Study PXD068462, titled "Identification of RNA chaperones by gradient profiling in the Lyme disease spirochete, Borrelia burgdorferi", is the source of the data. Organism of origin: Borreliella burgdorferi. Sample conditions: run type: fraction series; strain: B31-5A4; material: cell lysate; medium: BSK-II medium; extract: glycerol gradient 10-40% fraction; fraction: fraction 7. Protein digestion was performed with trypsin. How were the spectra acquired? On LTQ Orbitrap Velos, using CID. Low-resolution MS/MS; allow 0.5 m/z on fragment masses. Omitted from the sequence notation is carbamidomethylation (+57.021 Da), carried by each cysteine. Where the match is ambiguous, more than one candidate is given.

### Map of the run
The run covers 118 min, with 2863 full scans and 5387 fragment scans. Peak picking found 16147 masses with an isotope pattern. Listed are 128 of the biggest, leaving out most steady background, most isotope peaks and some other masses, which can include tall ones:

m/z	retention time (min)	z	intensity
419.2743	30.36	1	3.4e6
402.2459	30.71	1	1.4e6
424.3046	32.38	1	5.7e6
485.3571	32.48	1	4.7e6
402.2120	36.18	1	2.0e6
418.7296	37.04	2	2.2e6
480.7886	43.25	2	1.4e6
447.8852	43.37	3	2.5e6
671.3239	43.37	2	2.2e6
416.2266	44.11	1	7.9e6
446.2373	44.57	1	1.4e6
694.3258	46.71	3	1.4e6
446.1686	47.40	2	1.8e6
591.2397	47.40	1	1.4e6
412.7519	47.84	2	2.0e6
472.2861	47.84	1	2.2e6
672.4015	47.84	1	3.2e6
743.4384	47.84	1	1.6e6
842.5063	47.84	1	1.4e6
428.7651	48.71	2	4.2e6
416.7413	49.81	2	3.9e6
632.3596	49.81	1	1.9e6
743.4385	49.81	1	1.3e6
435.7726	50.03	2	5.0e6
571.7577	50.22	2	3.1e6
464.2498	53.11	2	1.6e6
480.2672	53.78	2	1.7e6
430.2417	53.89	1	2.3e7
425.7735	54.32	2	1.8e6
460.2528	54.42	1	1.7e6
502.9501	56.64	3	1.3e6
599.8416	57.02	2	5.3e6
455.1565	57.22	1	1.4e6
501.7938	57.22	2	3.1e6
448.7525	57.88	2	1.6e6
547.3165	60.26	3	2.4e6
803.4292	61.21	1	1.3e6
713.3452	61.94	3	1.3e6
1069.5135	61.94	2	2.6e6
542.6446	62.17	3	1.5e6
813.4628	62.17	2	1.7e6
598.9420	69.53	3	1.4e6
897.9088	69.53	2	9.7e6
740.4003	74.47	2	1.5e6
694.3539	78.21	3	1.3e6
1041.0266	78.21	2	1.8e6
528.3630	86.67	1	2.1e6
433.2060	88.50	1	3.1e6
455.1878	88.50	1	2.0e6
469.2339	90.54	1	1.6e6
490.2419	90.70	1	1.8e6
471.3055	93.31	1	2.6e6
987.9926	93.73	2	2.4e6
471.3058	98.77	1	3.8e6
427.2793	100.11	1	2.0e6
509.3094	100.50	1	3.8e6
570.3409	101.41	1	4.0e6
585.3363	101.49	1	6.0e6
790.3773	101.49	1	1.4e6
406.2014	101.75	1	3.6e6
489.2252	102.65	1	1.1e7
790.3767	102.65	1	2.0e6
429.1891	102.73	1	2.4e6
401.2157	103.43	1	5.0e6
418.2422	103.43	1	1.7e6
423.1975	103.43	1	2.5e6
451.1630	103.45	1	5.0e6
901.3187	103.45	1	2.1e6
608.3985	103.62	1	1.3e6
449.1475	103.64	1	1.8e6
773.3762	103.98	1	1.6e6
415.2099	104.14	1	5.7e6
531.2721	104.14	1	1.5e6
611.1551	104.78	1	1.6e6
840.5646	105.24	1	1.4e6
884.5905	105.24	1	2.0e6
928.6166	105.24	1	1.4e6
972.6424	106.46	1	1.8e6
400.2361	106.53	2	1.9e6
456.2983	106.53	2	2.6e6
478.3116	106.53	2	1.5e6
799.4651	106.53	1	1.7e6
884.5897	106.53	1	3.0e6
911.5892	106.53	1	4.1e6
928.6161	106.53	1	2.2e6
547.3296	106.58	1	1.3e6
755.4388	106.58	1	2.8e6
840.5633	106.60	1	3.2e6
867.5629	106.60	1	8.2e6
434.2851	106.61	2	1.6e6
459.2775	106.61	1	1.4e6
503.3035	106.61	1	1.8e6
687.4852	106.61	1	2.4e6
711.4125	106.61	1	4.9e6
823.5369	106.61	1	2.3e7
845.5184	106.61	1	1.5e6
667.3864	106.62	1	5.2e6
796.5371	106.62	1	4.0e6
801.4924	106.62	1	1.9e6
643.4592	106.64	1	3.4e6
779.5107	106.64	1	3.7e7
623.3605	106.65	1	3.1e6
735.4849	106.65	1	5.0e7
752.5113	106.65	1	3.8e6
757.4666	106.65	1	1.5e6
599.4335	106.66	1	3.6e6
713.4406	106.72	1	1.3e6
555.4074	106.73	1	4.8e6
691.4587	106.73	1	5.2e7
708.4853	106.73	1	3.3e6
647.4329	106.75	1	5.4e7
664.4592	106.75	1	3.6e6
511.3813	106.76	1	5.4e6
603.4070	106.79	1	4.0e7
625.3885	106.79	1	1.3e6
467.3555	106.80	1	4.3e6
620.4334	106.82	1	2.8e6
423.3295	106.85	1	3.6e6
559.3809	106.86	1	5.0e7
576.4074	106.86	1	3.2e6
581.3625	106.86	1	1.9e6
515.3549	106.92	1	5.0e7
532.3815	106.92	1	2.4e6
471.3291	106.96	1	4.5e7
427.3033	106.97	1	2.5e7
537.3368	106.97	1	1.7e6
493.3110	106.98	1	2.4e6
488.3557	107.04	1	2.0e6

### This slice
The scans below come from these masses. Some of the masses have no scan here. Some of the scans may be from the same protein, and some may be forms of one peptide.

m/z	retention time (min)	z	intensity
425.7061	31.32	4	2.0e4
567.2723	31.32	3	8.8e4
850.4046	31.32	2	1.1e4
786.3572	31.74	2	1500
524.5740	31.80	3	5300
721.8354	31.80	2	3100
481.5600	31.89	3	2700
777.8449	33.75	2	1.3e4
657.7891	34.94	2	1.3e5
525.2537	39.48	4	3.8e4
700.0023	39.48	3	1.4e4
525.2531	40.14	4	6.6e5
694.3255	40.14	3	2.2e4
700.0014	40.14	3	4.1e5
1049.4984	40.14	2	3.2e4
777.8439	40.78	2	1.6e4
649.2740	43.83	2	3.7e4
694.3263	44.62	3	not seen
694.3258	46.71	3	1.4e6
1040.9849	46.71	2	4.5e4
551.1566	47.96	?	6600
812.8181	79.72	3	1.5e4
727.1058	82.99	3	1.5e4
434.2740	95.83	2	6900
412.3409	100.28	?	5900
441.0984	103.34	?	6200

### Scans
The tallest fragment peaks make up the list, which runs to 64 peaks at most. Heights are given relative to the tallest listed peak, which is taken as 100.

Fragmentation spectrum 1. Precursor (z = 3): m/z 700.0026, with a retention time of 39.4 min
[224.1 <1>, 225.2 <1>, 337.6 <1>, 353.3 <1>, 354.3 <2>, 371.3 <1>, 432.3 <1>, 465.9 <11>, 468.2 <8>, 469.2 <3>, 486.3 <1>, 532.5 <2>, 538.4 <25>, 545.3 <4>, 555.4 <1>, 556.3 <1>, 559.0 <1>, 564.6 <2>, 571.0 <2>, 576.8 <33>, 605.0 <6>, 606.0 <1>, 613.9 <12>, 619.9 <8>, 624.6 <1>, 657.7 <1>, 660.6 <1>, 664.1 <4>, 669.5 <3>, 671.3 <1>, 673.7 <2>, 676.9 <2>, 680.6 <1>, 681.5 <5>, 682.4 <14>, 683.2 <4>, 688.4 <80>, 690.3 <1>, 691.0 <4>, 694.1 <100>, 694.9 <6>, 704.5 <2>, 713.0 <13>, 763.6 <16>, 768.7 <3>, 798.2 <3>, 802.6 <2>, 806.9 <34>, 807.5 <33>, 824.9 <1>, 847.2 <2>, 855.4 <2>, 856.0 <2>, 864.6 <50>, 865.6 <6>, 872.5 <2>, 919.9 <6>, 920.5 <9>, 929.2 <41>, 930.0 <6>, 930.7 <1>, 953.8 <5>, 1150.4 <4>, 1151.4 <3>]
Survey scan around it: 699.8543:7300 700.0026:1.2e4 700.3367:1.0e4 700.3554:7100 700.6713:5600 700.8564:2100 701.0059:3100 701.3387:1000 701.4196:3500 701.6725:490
Labelled peaks: 545.3: y4, 802.6: y6 +EK, 465.9: y7(2+) +K, 605.0: y9(2+) +YD, 669.5: y10(2+) +E, 713.0: y11(2+) +S, 763.6: y12(2+) +T, 806.9: y13(2+) +S, 538.4: y13(3+), 864.6: y14(2+) +D, 576.8: y14(3+), 929.2: y15(2+) +E, 619.9: y15(3+), 855.4: y14-H2O(2+), 919.9: y15-H2O(2+), 613.9: y15-H2O(3+), 354.3: b3-NH3, 468.2: b4-H2O, 1150.4: b10-H2O, 694.1: precursor-H2O(3+), 1151.4: b10-H2O M+1
Match: QIEDSTSEYDKEKLQER
Confidence: high
Close rivals: none close
Protein: Chaperonin GroEL (groEL, P0C923)

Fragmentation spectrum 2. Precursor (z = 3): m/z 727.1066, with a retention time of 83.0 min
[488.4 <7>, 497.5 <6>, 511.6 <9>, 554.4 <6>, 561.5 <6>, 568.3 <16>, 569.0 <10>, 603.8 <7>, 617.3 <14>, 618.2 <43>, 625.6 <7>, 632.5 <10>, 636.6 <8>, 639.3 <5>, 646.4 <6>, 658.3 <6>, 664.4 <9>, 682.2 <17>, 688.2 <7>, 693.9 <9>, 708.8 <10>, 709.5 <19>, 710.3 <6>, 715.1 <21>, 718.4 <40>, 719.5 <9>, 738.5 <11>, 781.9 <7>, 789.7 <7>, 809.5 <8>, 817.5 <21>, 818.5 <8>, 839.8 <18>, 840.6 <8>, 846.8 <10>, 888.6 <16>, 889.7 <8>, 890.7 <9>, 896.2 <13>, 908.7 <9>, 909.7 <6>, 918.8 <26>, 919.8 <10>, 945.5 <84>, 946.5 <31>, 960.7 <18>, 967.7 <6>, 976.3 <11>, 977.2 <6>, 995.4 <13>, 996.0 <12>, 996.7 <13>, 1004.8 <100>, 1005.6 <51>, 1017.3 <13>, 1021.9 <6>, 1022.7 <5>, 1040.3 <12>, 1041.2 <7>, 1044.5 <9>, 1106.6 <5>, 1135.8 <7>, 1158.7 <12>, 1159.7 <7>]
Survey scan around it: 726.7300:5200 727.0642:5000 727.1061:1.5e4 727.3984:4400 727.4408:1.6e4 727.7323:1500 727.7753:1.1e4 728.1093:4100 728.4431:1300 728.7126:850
Labelled peaks: 488.4: y4, 617.3: y5 +E, 718.4: y6 +T, 817.5: y7 +V, 888.6: y8 +A, 945.5: y9 +G, 1044.5: y10 +V, 1158.7: y11 +N, 636.6: y12(2+) +I, 639.3: b7, 738.5: b8 +V, 809.5: b9 +A, 908.7: b10 +V, 511.6: b11(2+) +I, 1135.8: b12 +N, 568.3: b12(2+), 618.2: b13(2+) +V, 646.4: b14(2+) +G, 682.2: b15(2+) +A, 781.9: b17(2+) +VT, 846.8: b18(2+) +E, 896.2: b19(2+) +V, 960.7: b20(2+) +E, 1017.3: b21(2+) +L, 554.4: a6, 719.5: y6 M+1, 818.5: y7 M+1, 889.7: y8 M+1, 909.7: b10 M+1, 946.5: y9 M+1, 1159.7: y11 M+1
Match: LAKLVGGVAVINVGAVTEVELK
Confidence: high
Close rivals: none close
Protein: Chaperonin GroEL (groEL, P0C923)

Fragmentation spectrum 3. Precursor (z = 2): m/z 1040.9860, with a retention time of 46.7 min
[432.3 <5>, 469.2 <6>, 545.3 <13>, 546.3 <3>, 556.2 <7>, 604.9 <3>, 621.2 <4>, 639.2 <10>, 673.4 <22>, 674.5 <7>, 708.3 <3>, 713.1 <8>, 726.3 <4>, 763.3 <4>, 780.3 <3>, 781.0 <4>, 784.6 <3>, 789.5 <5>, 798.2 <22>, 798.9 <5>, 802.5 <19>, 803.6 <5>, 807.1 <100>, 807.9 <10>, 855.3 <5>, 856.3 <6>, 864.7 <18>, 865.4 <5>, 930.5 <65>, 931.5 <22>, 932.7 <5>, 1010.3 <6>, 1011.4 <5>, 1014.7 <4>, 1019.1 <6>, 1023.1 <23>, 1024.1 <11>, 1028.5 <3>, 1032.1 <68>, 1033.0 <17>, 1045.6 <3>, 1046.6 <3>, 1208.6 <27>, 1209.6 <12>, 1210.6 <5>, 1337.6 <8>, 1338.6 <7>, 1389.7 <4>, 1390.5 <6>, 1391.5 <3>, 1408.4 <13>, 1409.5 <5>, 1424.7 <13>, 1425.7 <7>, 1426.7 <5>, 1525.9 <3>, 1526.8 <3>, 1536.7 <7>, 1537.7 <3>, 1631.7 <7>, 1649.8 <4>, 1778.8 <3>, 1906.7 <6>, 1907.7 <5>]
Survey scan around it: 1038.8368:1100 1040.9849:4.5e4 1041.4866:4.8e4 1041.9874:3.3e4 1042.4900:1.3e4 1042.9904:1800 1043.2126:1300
Relative to scan 1, this peptide measures about 17.03 Da lighter. The peaks in common include that scan's y4, y6, y9(2+), y12(2+), y13(2+) and y14(2+).
Labelled peaks: 432.3: y3 +QER, 545.3: y4 +L, 673.4: y5 +K, 802.5: y6 +E, 930.5: y7 +K, 1045.6: y8 +D, 1208.6: y9 +Y, 604.9: y9(2+), 1337.6: y10 +E, 1424.7: y11 +S, 763.3: y12(2+) +T, 807.1: y13(2+) +S, 864.7: y14(2+) +D, 469.2: b4, 556.2: b5 +S, 1408.4: b12, 1536.7: b13 +K, 1649.8: b14 +L, 1906.7: b16 +QE, 1028.5: y8-NH3, 798.2: y13-H2O(2+), 639.2: b6-H2O, 726.3: b7-H2O, 855.3: b8-H2O, 856.3: b8-NH3, 1390.5: b12-H2O, 1631.7: b14-H2O, 1032.1: precursor-H2O(2+), 546.3: y4 M+1, 674.5: y5 M+1, 803.6: y6 M+1, 931.5: y7 M+1, 1209.6: y9 M+1, 1338.6: y10 M+1, 1409.5: b12 M+1, 1425.7: y11 M+1, 1537.7: b13 M+1, 1907.7: b16 M+1
Match: [Gln->pyro-Glu]-QIEDSTSEYDKEKLQER
Confidence: high
Close rivals: none close
Protein: Chaperonin GroEL (groEL, P0C923)

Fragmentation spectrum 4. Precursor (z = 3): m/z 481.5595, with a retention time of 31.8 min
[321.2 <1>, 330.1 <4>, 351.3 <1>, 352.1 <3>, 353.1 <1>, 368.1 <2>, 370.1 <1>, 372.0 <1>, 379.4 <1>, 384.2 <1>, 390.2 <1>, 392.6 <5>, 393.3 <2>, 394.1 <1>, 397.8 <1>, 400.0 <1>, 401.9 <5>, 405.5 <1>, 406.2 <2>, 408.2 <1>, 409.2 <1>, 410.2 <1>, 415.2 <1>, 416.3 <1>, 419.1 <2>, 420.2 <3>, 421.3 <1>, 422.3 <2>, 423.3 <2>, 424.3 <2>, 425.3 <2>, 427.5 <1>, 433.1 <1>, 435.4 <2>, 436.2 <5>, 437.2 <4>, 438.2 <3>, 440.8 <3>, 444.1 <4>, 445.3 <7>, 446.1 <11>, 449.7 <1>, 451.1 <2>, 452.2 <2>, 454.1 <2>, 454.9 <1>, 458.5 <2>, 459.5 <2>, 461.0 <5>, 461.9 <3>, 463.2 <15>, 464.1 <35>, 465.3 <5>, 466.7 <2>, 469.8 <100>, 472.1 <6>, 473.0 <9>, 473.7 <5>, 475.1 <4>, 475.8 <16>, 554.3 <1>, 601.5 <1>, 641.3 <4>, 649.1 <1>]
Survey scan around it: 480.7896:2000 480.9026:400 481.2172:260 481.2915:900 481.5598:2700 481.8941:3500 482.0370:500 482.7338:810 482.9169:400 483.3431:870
Labelled peaks: 641.3: y5, 473.0: y8(2+) +DST, 401.9: b7(2+), 445.3: b8(2+) +S, 475.8: precursor-H2O(3+)
Match: KQIEDSTSEYDK
Confidence: high
Close rivals: none close
Protein: Chaperonin GroEL (groEL, P0C923)

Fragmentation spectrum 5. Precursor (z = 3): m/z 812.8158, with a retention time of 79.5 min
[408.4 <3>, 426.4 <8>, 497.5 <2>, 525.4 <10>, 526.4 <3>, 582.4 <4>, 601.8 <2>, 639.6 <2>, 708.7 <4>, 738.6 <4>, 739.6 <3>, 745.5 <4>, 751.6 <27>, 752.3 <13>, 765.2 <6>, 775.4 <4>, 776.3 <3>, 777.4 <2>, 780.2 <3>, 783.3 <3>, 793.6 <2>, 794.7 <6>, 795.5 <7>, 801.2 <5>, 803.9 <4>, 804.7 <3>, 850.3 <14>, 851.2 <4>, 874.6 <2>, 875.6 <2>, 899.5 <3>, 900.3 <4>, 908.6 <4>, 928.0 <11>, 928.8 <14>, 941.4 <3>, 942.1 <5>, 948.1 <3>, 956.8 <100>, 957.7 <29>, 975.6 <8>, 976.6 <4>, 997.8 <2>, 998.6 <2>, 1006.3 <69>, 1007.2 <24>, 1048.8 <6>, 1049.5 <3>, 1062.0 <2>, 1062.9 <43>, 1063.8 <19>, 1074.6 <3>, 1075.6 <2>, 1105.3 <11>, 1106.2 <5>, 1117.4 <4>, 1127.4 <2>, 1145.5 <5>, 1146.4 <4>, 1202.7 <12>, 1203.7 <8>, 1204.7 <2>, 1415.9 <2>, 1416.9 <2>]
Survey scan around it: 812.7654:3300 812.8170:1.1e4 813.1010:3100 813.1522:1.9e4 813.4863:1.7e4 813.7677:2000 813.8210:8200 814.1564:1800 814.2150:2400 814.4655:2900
Compared with scan 2, this peptide measures about 257.13 Da heavier. The peaks in common include that scan's b8 and b10. Shifted by that mass: that scan's y4 to 745.5 (y6 here), y5 to 874.6 (y7 here), y6 to 975.6 (y8 here), y7 to 1074.6 (y9 here), y9 to 1202.7 (y11 here).
Labelled peaks: 745.5: y6, 874.6: y7 +E, 975.6: y8 +T, 1074.6: y9 +V, 1202.7: y11 +GA, 601.8: y11(2+), 1415.9: y13 +NV, 850.3: y16(2+) +AVI, 899.5: y17(2+) +V, 928.0: y18(2+) +G, 956.8: y19(2+) +G, 1006.3: y20(2+) +V, 1062.9: y21(2+) +L, 751.6: y22(3+) +K, 426.4: b4, 525.4: b5 +V, 582.4: b6 +G, 738.6: b8 +GV, 908.6: b10 +AV, 526.4: b5 M+1, 976.6: y8 M+1, 1075.6: y9 M+1, 1203.7: y11 M+1, 1416.9: y13 M+1
Match: LAKLVGGVAVINVGAVTEVELKEK
Confidence: high
Close rivals: none close
Protein: Chaperonin GroEL (groEL, P0C923)

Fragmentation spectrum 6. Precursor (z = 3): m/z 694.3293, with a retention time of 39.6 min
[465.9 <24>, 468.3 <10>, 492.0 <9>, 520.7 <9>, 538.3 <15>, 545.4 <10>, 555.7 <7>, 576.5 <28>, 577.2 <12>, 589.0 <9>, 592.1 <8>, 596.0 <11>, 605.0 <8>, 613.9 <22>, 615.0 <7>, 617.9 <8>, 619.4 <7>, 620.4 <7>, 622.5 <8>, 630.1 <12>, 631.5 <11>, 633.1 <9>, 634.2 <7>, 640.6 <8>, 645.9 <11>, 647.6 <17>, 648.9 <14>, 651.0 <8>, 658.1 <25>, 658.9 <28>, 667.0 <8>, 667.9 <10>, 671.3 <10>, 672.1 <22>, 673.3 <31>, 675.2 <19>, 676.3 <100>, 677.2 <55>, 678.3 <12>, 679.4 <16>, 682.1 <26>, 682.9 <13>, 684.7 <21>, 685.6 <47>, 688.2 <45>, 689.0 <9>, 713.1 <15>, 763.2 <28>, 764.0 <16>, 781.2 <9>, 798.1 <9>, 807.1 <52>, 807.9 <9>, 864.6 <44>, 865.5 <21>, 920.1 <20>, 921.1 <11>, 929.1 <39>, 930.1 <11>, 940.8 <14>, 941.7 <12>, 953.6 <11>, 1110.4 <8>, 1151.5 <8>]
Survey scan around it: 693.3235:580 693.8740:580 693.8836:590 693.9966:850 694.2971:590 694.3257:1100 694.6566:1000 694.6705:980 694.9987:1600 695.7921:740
Same neutral mass as scan 3, at another charge, but 7 min earlier. Shared peaks include that scan's y4, y5, y9(2+), y13(2+) and y14(2+).
Labelled peaks: 545.4: y4, 673.3: y5 +K, 605.0: y9(2+), 713.1: y11(2+) +SE, 807.1: y13(2+) +ST, 864.6: y14(2+) +D, 929.1: y15(2+) +E, 1151.5: b10, 576.5: b10(2+), 640.6: b11(2+) +K, 538.3: b5-H2O or y13(3+)
Match: [Gln->pyro-Glu]-QIEDSTSEYDKEKLQER
Confidence: high
Close rivals: none close
Protein: Chaperonin GroEL (groEL, P0C923)

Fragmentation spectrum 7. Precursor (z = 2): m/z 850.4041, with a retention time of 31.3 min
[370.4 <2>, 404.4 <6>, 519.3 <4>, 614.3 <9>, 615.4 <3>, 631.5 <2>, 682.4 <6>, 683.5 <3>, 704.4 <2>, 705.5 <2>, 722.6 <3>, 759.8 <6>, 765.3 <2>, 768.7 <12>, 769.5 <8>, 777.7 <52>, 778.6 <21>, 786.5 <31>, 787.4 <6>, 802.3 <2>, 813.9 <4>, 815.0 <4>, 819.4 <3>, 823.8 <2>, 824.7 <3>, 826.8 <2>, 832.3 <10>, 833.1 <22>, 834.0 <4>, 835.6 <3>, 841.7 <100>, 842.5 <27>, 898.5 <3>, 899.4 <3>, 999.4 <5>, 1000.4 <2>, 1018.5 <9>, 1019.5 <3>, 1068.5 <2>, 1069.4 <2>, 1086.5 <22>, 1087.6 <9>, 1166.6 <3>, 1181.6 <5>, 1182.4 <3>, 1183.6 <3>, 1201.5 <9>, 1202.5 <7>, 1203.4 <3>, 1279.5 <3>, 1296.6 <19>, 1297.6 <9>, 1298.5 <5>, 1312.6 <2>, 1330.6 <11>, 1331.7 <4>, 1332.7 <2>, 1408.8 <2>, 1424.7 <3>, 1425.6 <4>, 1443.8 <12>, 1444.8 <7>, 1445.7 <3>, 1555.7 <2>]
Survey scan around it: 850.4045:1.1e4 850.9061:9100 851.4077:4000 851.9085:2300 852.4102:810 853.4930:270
Labelled peaks: 404.4: y3 +KEK, 519.3: y4 +D, 682.4: y5 +Y, 898.5: y7 +SE, 1086.5: y9 +ST, 1201.5: y10 +D, 1330.6: y11 +E, 1443.8: y12 +I, 786.5: y13(2+) +Q, 614.3: b5, 1018.5: b9, 1181.6: b10 +Y, 1296.6: b11 +D, 1424.7: b12 +K, 1068.5: y9-H2O, 1183.6: y10-H2O, 1312.6: y11-H2O, 1425.6: y12-H2O, 1279.5: b11-NH3, 777.7: b13(2+) or y13-H2O(2+), 841.7: precursor-H2O(2+), 615.4: b5 M+1, 1019.5: b9 M+1, 1087.6: y9 M+1, 1202.5: y10 M+1, 1297.6: b11 M+1, 1331.7: y11 M+1, 1444.8: y12 M+1
Match: KQIEDSTSEYDKEK
Confidence: high
Close rivals: none close
Protein: Chaperonin GroEL (groEL, P0C923)

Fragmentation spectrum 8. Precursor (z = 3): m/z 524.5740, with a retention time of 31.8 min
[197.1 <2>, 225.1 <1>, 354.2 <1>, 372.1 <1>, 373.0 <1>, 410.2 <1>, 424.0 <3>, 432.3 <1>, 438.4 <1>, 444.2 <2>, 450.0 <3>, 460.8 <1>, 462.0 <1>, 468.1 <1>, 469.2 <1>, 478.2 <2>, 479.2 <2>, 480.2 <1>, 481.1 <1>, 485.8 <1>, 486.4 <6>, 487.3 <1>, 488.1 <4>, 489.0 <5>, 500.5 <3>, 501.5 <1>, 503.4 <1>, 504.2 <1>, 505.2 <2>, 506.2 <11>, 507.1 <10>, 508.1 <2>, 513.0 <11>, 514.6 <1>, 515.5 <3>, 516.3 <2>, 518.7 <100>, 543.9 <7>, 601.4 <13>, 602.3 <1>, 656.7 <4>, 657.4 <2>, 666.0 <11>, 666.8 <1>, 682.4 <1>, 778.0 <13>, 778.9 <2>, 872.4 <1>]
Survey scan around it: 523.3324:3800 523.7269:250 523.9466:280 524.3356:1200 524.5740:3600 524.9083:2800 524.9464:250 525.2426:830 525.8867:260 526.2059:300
Against scan 1, the neutral mass is about 526.29 Da lighter. Shifted by that mass, divided by the ion's charge: scan 1's y11(2+) to 450.0 (y7(2+) here), y12(2+) to 500.5 (y8(2+) here), y13(2+) to 543.9 (y9(2+) here), y14(2+) to 601.4 (y10(2+) here), y15(2+) to 666.0 (y11(2+) here).
Labelled peaks: 450.0: y7(2+), 500.5: y8(2+) +T, 543.9: y9(2+) +S, 601.4: y10(2+) +D, 666.0: y11(2+) +E, 486.4: b4, 518.7: precursor-H2O(3+), 487.3: b4 M+1
Match: QIEDSTSEYDKEK
Confidence: high
Close rivals: none close
Protein: Chaperonin GroEL (groEL, P0C923)

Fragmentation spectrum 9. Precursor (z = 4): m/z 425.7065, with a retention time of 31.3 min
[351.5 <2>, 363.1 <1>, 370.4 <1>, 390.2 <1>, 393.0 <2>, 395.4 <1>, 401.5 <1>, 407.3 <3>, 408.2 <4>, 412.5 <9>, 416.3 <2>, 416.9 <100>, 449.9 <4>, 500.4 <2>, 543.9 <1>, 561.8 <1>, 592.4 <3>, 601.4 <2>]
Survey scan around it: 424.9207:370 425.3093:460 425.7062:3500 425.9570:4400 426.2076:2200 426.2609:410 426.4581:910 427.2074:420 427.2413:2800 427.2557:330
Against scan 8, this peptide measures about 128.10 Da heavier. Recurring here: scan 8's y7(2+), y8(2+) and y10(2+).
Labelled peaks: 449.9: y7(2+), 500.4: y8(2+) +T, 601.4: y10(2+) +DS, 592.4: y10-H2O(2+)
Match: KQIEDSTSEYDKEK
Confidence: fairly high
Close rivals: none close
Protein: Chaperonin GroEL (groEL, P0C923)

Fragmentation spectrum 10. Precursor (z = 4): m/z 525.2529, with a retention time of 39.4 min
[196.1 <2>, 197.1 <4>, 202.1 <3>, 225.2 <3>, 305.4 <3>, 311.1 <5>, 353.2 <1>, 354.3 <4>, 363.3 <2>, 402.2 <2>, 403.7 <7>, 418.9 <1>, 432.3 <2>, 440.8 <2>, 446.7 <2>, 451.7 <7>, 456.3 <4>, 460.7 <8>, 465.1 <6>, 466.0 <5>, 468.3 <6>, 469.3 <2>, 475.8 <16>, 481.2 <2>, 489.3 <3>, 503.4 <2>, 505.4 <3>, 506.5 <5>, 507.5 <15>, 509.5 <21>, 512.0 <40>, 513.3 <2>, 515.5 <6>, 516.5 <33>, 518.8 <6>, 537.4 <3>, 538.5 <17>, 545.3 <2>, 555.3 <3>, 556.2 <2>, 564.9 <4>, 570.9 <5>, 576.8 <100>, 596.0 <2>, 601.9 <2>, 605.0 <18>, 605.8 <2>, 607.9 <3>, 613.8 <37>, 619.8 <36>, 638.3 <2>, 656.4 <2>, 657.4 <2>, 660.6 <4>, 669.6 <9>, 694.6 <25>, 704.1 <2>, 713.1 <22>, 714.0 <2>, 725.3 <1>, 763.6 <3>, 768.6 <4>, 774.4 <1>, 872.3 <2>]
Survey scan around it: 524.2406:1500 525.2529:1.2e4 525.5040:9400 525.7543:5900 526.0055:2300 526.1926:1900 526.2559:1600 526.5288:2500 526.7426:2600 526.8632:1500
The same neutral mass as scan 1, in a different charge state and at about the same time. The peaks in common include that scan's y4, y9(2+), y10(2+), y11(2+), y13(3+), y14(3+) and y15(3+).
Labelled peaks: 432.3: y3 +QER, 545.3: y4 +L, 605.0: y9(2+), 669.6: y10(2+) +E, 713.1: y11(2+) +S, 475.8: y11(3+), 509.5: y12(3+) +T, 538.5: y13(3+) +S, 576.8: y14(3+) +D, 619.8: y15(3+) +E, 225.2: b2-NH3, 468.3: b4-H2O, 555.3: b5-H2O, 469.3: b4-H2O M+1
Match: QIEDSTSEYDKEKLQER
Confidence: high
Close rivals: none close
Protein: Chaperonin GroEL (groEL, P0C923)

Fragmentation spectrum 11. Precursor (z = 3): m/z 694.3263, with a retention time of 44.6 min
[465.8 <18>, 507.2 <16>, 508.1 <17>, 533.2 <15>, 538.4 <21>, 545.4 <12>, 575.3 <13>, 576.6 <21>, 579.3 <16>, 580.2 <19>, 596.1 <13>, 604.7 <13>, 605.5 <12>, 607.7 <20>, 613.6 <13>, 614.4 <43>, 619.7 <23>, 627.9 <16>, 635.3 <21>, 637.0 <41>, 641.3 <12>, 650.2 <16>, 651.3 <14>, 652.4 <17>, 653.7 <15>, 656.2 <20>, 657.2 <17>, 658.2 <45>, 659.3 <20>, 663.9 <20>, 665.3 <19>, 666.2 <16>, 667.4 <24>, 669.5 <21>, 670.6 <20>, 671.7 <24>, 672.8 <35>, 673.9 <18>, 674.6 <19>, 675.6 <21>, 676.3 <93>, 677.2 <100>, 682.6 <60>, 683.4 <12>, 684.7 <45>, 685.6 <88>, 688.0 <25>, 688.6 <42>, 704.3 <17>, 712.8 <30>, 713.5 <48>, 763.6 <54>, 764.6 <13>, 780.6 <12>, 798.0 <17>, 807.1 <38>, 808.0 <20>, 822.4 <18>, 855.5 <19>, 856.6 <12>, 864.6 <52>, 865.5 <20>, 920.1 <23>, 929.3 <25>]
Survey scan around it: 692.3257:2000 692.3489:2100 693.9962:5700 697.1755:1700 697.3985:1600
The same neutral mass as scan 3, at another charge, but 2 min earlier. Shared peaks include that scan's y4, y12(2+), y13(2+) and y14(2+).
Labelled peaks: 545.4: y4, 669.5: y10(2+), 712.8: y11(2+) +S, 763.6: y12(2+) +T, 807.1: y13(2+) +S, 864.6: y14(2+) +D, 688.6: precursor-H2O(3+)
Match: [Gln->pyro-Glu]-QIEDSTSEYDKEKLQER
Confidence: high
Close rivals: none close
Protein: Chaperonin GroEL (groEL, P0C923)

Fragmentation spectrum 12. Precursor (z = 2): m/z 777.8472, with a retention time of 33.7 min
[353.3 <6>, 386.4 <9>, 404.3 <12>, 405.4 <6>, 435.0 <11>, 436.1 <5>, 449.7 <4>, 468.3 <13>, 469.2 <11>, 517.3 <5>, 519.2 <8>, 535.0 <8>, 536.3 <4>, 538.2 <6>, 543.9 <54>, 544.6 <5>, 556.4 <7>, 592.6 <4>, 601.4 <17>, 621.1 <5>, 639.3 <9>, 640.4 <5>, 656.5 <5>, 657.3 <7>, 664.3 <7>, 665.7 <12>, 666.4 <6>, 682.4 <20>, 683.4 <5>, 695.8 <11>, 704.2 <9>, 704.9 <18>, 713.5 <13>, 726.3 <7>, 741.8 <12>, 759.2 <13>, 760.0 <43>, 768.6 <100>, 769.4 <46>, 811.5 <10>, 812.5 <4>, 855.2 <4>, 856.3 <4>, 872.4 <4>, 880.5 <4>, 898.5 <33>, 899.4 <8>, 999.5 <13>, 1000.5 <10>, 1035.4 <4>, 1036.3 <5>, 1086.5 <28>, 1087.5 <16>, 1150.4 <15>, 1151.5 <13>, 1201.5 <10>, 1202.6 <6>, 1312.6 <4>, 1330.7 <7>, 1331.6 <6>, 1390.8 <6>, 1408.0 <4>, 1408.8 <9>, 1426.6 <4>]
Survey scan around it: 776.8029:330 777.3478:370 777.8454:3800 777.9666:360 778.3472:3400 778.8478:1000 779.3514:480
Relative to scan 8, this peptide measures about 17.02 Da lighter. Shared peaks include that scan's y7(2+), y9(2+) and y10(2+).
Labelled peaks: 404.3: y3 +KEK, 519.2: y4 +D, 682.4: y5 +Y, 811.5: y6 +E, 898.5: y7 +S, 449.7: y7(2+), 999.5: y8 +T, 1086.5: y9 +S, 543.9: y9(2+), 1201.5: y10 +D, 601.4: y10(2+), 1330.7: y11 +E, 556.4: b5, 657.3: b6 +T, 1151.5: b10, 704.9: b12(2+) +KE, 664.3: y5-H2O, 880.5: y7-H2O, 1312.6: y11-H2O, 1426.6: y12-NH3, 713.5: y12-H2O(2+), 538.2: b5-H2O, 639.3: b6-H2O, 726.3: b7-H2O, 768.6: precursor-H2O(2+), 683.4: y5 M+1, 812.5: y6 M+1, 899.4: y7 M+1, 1000.5: y8 M+1, 1087.5: y9 M+1, 1202.6: y10 M+1, 1331.6: y11 M+1
Match: [Gln->pyro-Glu]-QIEDSTSEYDKEK
Confidence: high
Close rivals: none close
Protein: Chaperonin GroEL (groEL, P0C923)

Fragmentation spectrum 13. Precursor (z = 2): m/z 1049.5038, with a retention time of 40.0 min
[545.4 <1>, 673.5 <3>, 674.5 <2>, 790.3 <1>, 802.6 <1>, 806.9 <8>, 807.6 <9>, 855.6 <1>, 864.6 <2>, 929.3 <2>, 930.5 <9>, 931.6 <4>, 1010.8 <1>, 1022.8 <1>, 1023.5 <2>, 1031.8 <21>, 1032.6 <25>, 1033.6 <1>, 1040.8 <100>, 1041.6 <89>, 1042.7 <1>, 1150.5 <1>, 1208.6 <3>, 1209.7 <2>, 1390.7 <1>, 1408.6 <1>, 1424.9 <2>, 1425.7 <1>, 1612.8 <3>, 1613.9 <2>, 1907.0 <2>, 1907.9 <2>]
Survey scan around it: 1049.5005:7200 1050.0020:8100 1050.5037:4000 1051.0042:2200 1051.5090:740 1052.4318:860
Compared with scan 3, this peptide measures about 17.04 Da heavier. Shared peaks include scan 3's y5, y7, y9 and y13(2+).
Labelled peaks: 673.5: y5, 930.5: y7 +KE, 1208.6: y9 +YD, 1612.8: y13, 806.9: y13(2+), 1150.5: b10-H2O, 1040.8: precursor-H2O(2+), 931.6: y7 M+1, 1209.7: y9 M+1, 1613.9: y13 M+1
Match: QIEDSTSEYDKEKLQER
Confidence: high
Close rivals: none close
Protein: Chaperonin GroEL (groEL, P0C923)

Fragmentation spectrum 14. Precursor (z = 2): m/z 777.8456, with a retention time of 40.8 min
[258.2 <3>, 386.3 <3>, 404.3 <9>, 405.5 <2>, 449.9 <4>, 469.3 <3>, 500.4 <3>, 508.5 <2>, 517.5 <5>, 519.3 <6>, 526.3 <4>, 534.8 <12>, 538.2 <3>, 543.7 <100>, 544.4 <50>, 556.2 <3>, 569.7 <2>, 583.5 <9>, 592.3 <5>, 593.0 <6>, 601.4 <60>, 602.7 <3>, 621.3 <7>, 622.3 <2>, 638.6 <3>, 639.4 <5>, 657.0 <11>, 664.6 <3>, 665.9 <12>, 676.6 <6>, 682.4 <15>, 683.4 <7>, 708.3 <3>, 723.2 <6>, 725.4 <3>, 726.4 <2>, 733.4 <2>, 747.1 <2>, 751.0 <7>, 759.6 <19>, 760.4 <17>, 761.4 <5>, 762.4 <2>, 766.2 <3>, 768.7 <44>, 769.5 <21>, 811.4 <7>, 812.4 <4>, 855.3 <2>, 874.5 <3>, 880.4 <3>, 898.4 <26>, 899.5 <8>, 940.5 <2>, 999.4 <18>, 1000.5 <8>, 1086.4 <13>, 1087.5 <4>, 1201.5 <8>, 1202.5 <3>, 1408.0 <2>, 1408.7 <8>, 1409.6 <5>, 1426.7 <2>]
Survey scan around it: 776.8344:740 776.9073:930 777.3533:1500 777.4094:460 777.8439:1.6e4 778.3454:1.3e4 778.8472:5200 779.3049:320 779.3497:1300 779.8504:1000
Same precursor as scan 12, but 7 min later. The peaks in common include that scan's y6, y7, y7(2+), y8, y9, y9(2+), y10 and y10(2+).
Labelled peaks: 404.3: y3 +KEK, 519.3: y4 +D, 682.4: y5 +Y, 811.4: y6 +E, 898.4: y7 +S, 449.9: y7(2+), 999.4: y8 +T, 500.4: y8(2+), 1086.4: y9 +S, 543.7: y9(2+), 1201.5: y10 +D, 601.4: y10(2+), 665.9: y11(2+) +E, 469.3: b4, 556.2: b5 +S, 1408.7: b12, 258.2: y2-H2O, 386.3: y3-H2O, 880.4: y7-H2O, 534.8: y9-H2O(2+), 1426.7: y12-NH3, 538.2: b5-H2O, 855.3: b8-H2O, 768.7: precursor-H2O(2+), 405.5: y3 M+1, 683.4: y5 M+1, 812.4: y6 M+1, 899.5: y7 M+1, 1000.5: y8 M+1, 1087.5: y9 M+1, 1202.5: y10 M+1, 1409.6: b12 M+1
Match: [Gln->pyro-Glu]-QIEDSTSEYDKEK
Confidence: high
Close rivals: none close
Protein: Chaperonin GroEL (groEL, P0C923)

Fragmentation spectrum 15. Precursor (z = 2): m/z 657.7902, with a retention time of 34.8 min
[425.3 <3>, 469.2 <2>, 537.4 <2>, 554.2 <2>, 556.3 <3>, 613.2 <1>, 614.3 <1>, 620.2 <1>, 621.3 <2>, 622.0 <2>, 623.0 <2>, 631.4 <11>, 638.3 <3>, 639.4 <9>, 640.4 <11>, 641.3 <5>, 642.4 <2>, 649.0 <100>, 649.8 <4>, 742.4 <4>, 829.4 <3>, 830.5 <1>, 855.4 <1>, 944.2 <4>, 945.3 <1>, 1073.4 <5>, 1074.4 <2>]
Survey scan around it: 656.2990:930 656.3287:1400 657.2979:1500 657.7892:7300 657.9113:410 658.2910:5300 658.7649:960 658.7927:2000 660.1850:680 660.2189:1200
Labelled peaks: 425.3: y3 +YDK, 554.2: y4 +E, 742.4: y6 +TS, 829.4: y7 +S, 1073.4: y9 +ED, 469.2: b4-NH3, 556.3: b5-NH3, 649.0: precursor-H2O(2+), 830.5: y7 M+1, 1074.4: y9 M+1
Match: QIEDSTSEYDK
Confidence: high
Close rivals: none close
Protein: Chaperonin GroEL (groEL, P0C923)

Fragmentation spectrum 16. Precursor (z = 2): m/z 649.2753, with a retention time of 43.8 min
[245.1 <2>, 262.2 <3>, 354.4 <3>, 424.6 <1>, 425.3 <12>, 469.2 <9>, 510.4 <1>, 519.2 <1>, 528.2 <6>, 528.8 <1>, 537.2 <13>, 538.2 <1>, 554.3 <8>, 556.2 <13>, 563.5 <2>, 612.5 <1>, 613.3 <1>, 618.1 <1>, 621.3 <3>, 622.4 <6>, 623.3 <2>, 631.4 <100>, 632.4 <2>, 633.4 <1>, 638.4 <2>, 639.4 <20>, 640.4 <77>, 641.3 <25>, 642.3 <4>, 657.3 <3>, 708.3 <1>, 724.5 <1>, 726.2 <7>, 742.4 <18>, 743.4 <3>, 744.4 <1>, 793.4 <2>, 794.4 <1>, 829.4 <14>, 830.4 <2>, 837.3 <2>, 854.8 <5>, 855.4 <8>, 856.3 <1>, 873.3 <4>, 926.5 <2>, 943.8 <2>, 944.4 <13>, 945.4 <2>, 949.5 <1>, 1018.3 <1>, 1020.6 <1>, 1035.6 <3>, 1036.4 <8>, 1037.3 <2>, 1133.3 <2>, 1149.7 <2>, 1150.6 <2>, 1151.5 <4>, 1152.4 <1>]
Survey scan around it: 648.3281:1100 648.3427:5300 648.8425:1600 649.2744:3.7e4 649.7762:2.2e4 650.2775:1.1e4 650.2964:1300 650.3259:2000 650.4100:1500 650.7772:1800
Against scan 15, the neutral mass is about 17.03 Da lighter. Shared peaks include scan 15's y3, y4, y6 and y7.
Labelled peaks: 262.2: y2 +DK, 425.3: y3 +Y, 554.3: y4 +E, 641.3: y5 +S, 742.4: y6 +T, 829.4: y7 +S, 944.4: y8 +D, 354.4: b3 +[Gln->pyro-Glu]-QIE, 469.2: b4 +D, 556.2: b5 +S, 657.3: b6 +T, 873.3: b8 +SE, 1036.4: b9 +Y, 1151.5: b10 +D, 639.4: b6-H2O, 726.2: b7-H2O, 855.4: b8-H2O, 537.2: y4-NH3 or y9(2+), 640.4: precursor-H2O(2+), 642.3: y5 M+1, 743.4: y6 M+1, 830.4: y7 M+1, 945.4: y8 M+1, 1037.3: b9 M+1, 1152.4: b10 M+1
Match: [Gln->pyro-Glu]-QIEDSTSEYDK
Confidence: high
Close rivals: none close
Protein: Chaperonin GroEL (groEL, P0C923)

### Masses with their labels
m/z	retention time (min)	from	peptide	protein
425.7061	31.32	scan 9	KQIEDSTSEYDKEK	groEL
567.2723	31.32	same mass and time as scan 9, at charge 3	KQIEDSTSEYDKEK	groEL
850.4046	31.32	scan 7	KQIEDSTSEYDKEK	groEL
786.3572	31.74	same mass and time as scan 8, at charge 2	QIEDSTSEYDKEK	groEL
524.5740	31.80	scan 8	QIEDSTSEYDKEK	groEL
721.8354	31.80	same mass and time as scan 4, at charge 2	KQIEDSTSEYDK	groEL
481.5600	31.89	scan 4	KQIEDSTSEYDK	groEL
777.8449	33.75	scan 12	[Gln->pyro-Glu]-QIEDSTSEYDKEK	groEL
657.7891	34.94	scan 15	QIEDSTSEYDK	groEL
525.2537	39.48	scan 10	QIEDSTSEYDKEKLQER	groEL
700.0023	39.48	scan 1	QIEDSTSEYDKEKLQER	groEL
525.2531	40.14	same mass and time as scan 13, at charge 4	QIEDSTSEYDKEKLQER	groEL
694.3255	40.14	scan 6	[Gln->pyro-Glu]-QIEDSTSEYDKEKLQER	groEL
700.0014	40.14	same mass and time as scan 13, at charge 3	QIEDSTSEYDKEKLQER	groEL
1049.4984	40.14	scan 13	QIEDSTSEYDKEKLQER	groEL
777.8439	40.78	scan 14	[Gln->pyro-Glu]-QIEDSTSEYDKEK	groEL
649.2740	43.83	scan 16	[Gln->pyro-Glu]-QIEDSTSEYDK	groEL
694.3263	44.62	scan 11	[Gln->pyro-Glu]-QIEDSTSEYDKEKLQER	groEL
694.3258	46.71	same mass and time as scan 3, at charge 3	[Gln->pyro-Glu]-QIEDSTSEYDKEKLQER	groEL
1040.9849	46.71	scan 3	[Gln->pyro-Glu]-QIEDSTSEYDKEKLQER	groEL
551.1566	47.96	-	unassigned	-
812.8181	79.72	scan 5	LAKLVGGVAVINVGAVTEVELKEK	groEL
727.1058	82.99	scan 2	LAKLVGGVAVINVGAVTEVELK	groEL
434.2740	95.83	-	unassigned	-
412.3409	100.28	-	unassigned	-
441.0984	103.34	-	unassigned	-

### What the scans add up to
- Scans 1, 2, 3, 4, 5, 6, 7, 8, 9, 10, 11, 12, 13, 14, 15 and 16: 7 peptides of Chaperonin GroEL (groEL, P0C923). These scans cover residues 349-390 of its 545 residues.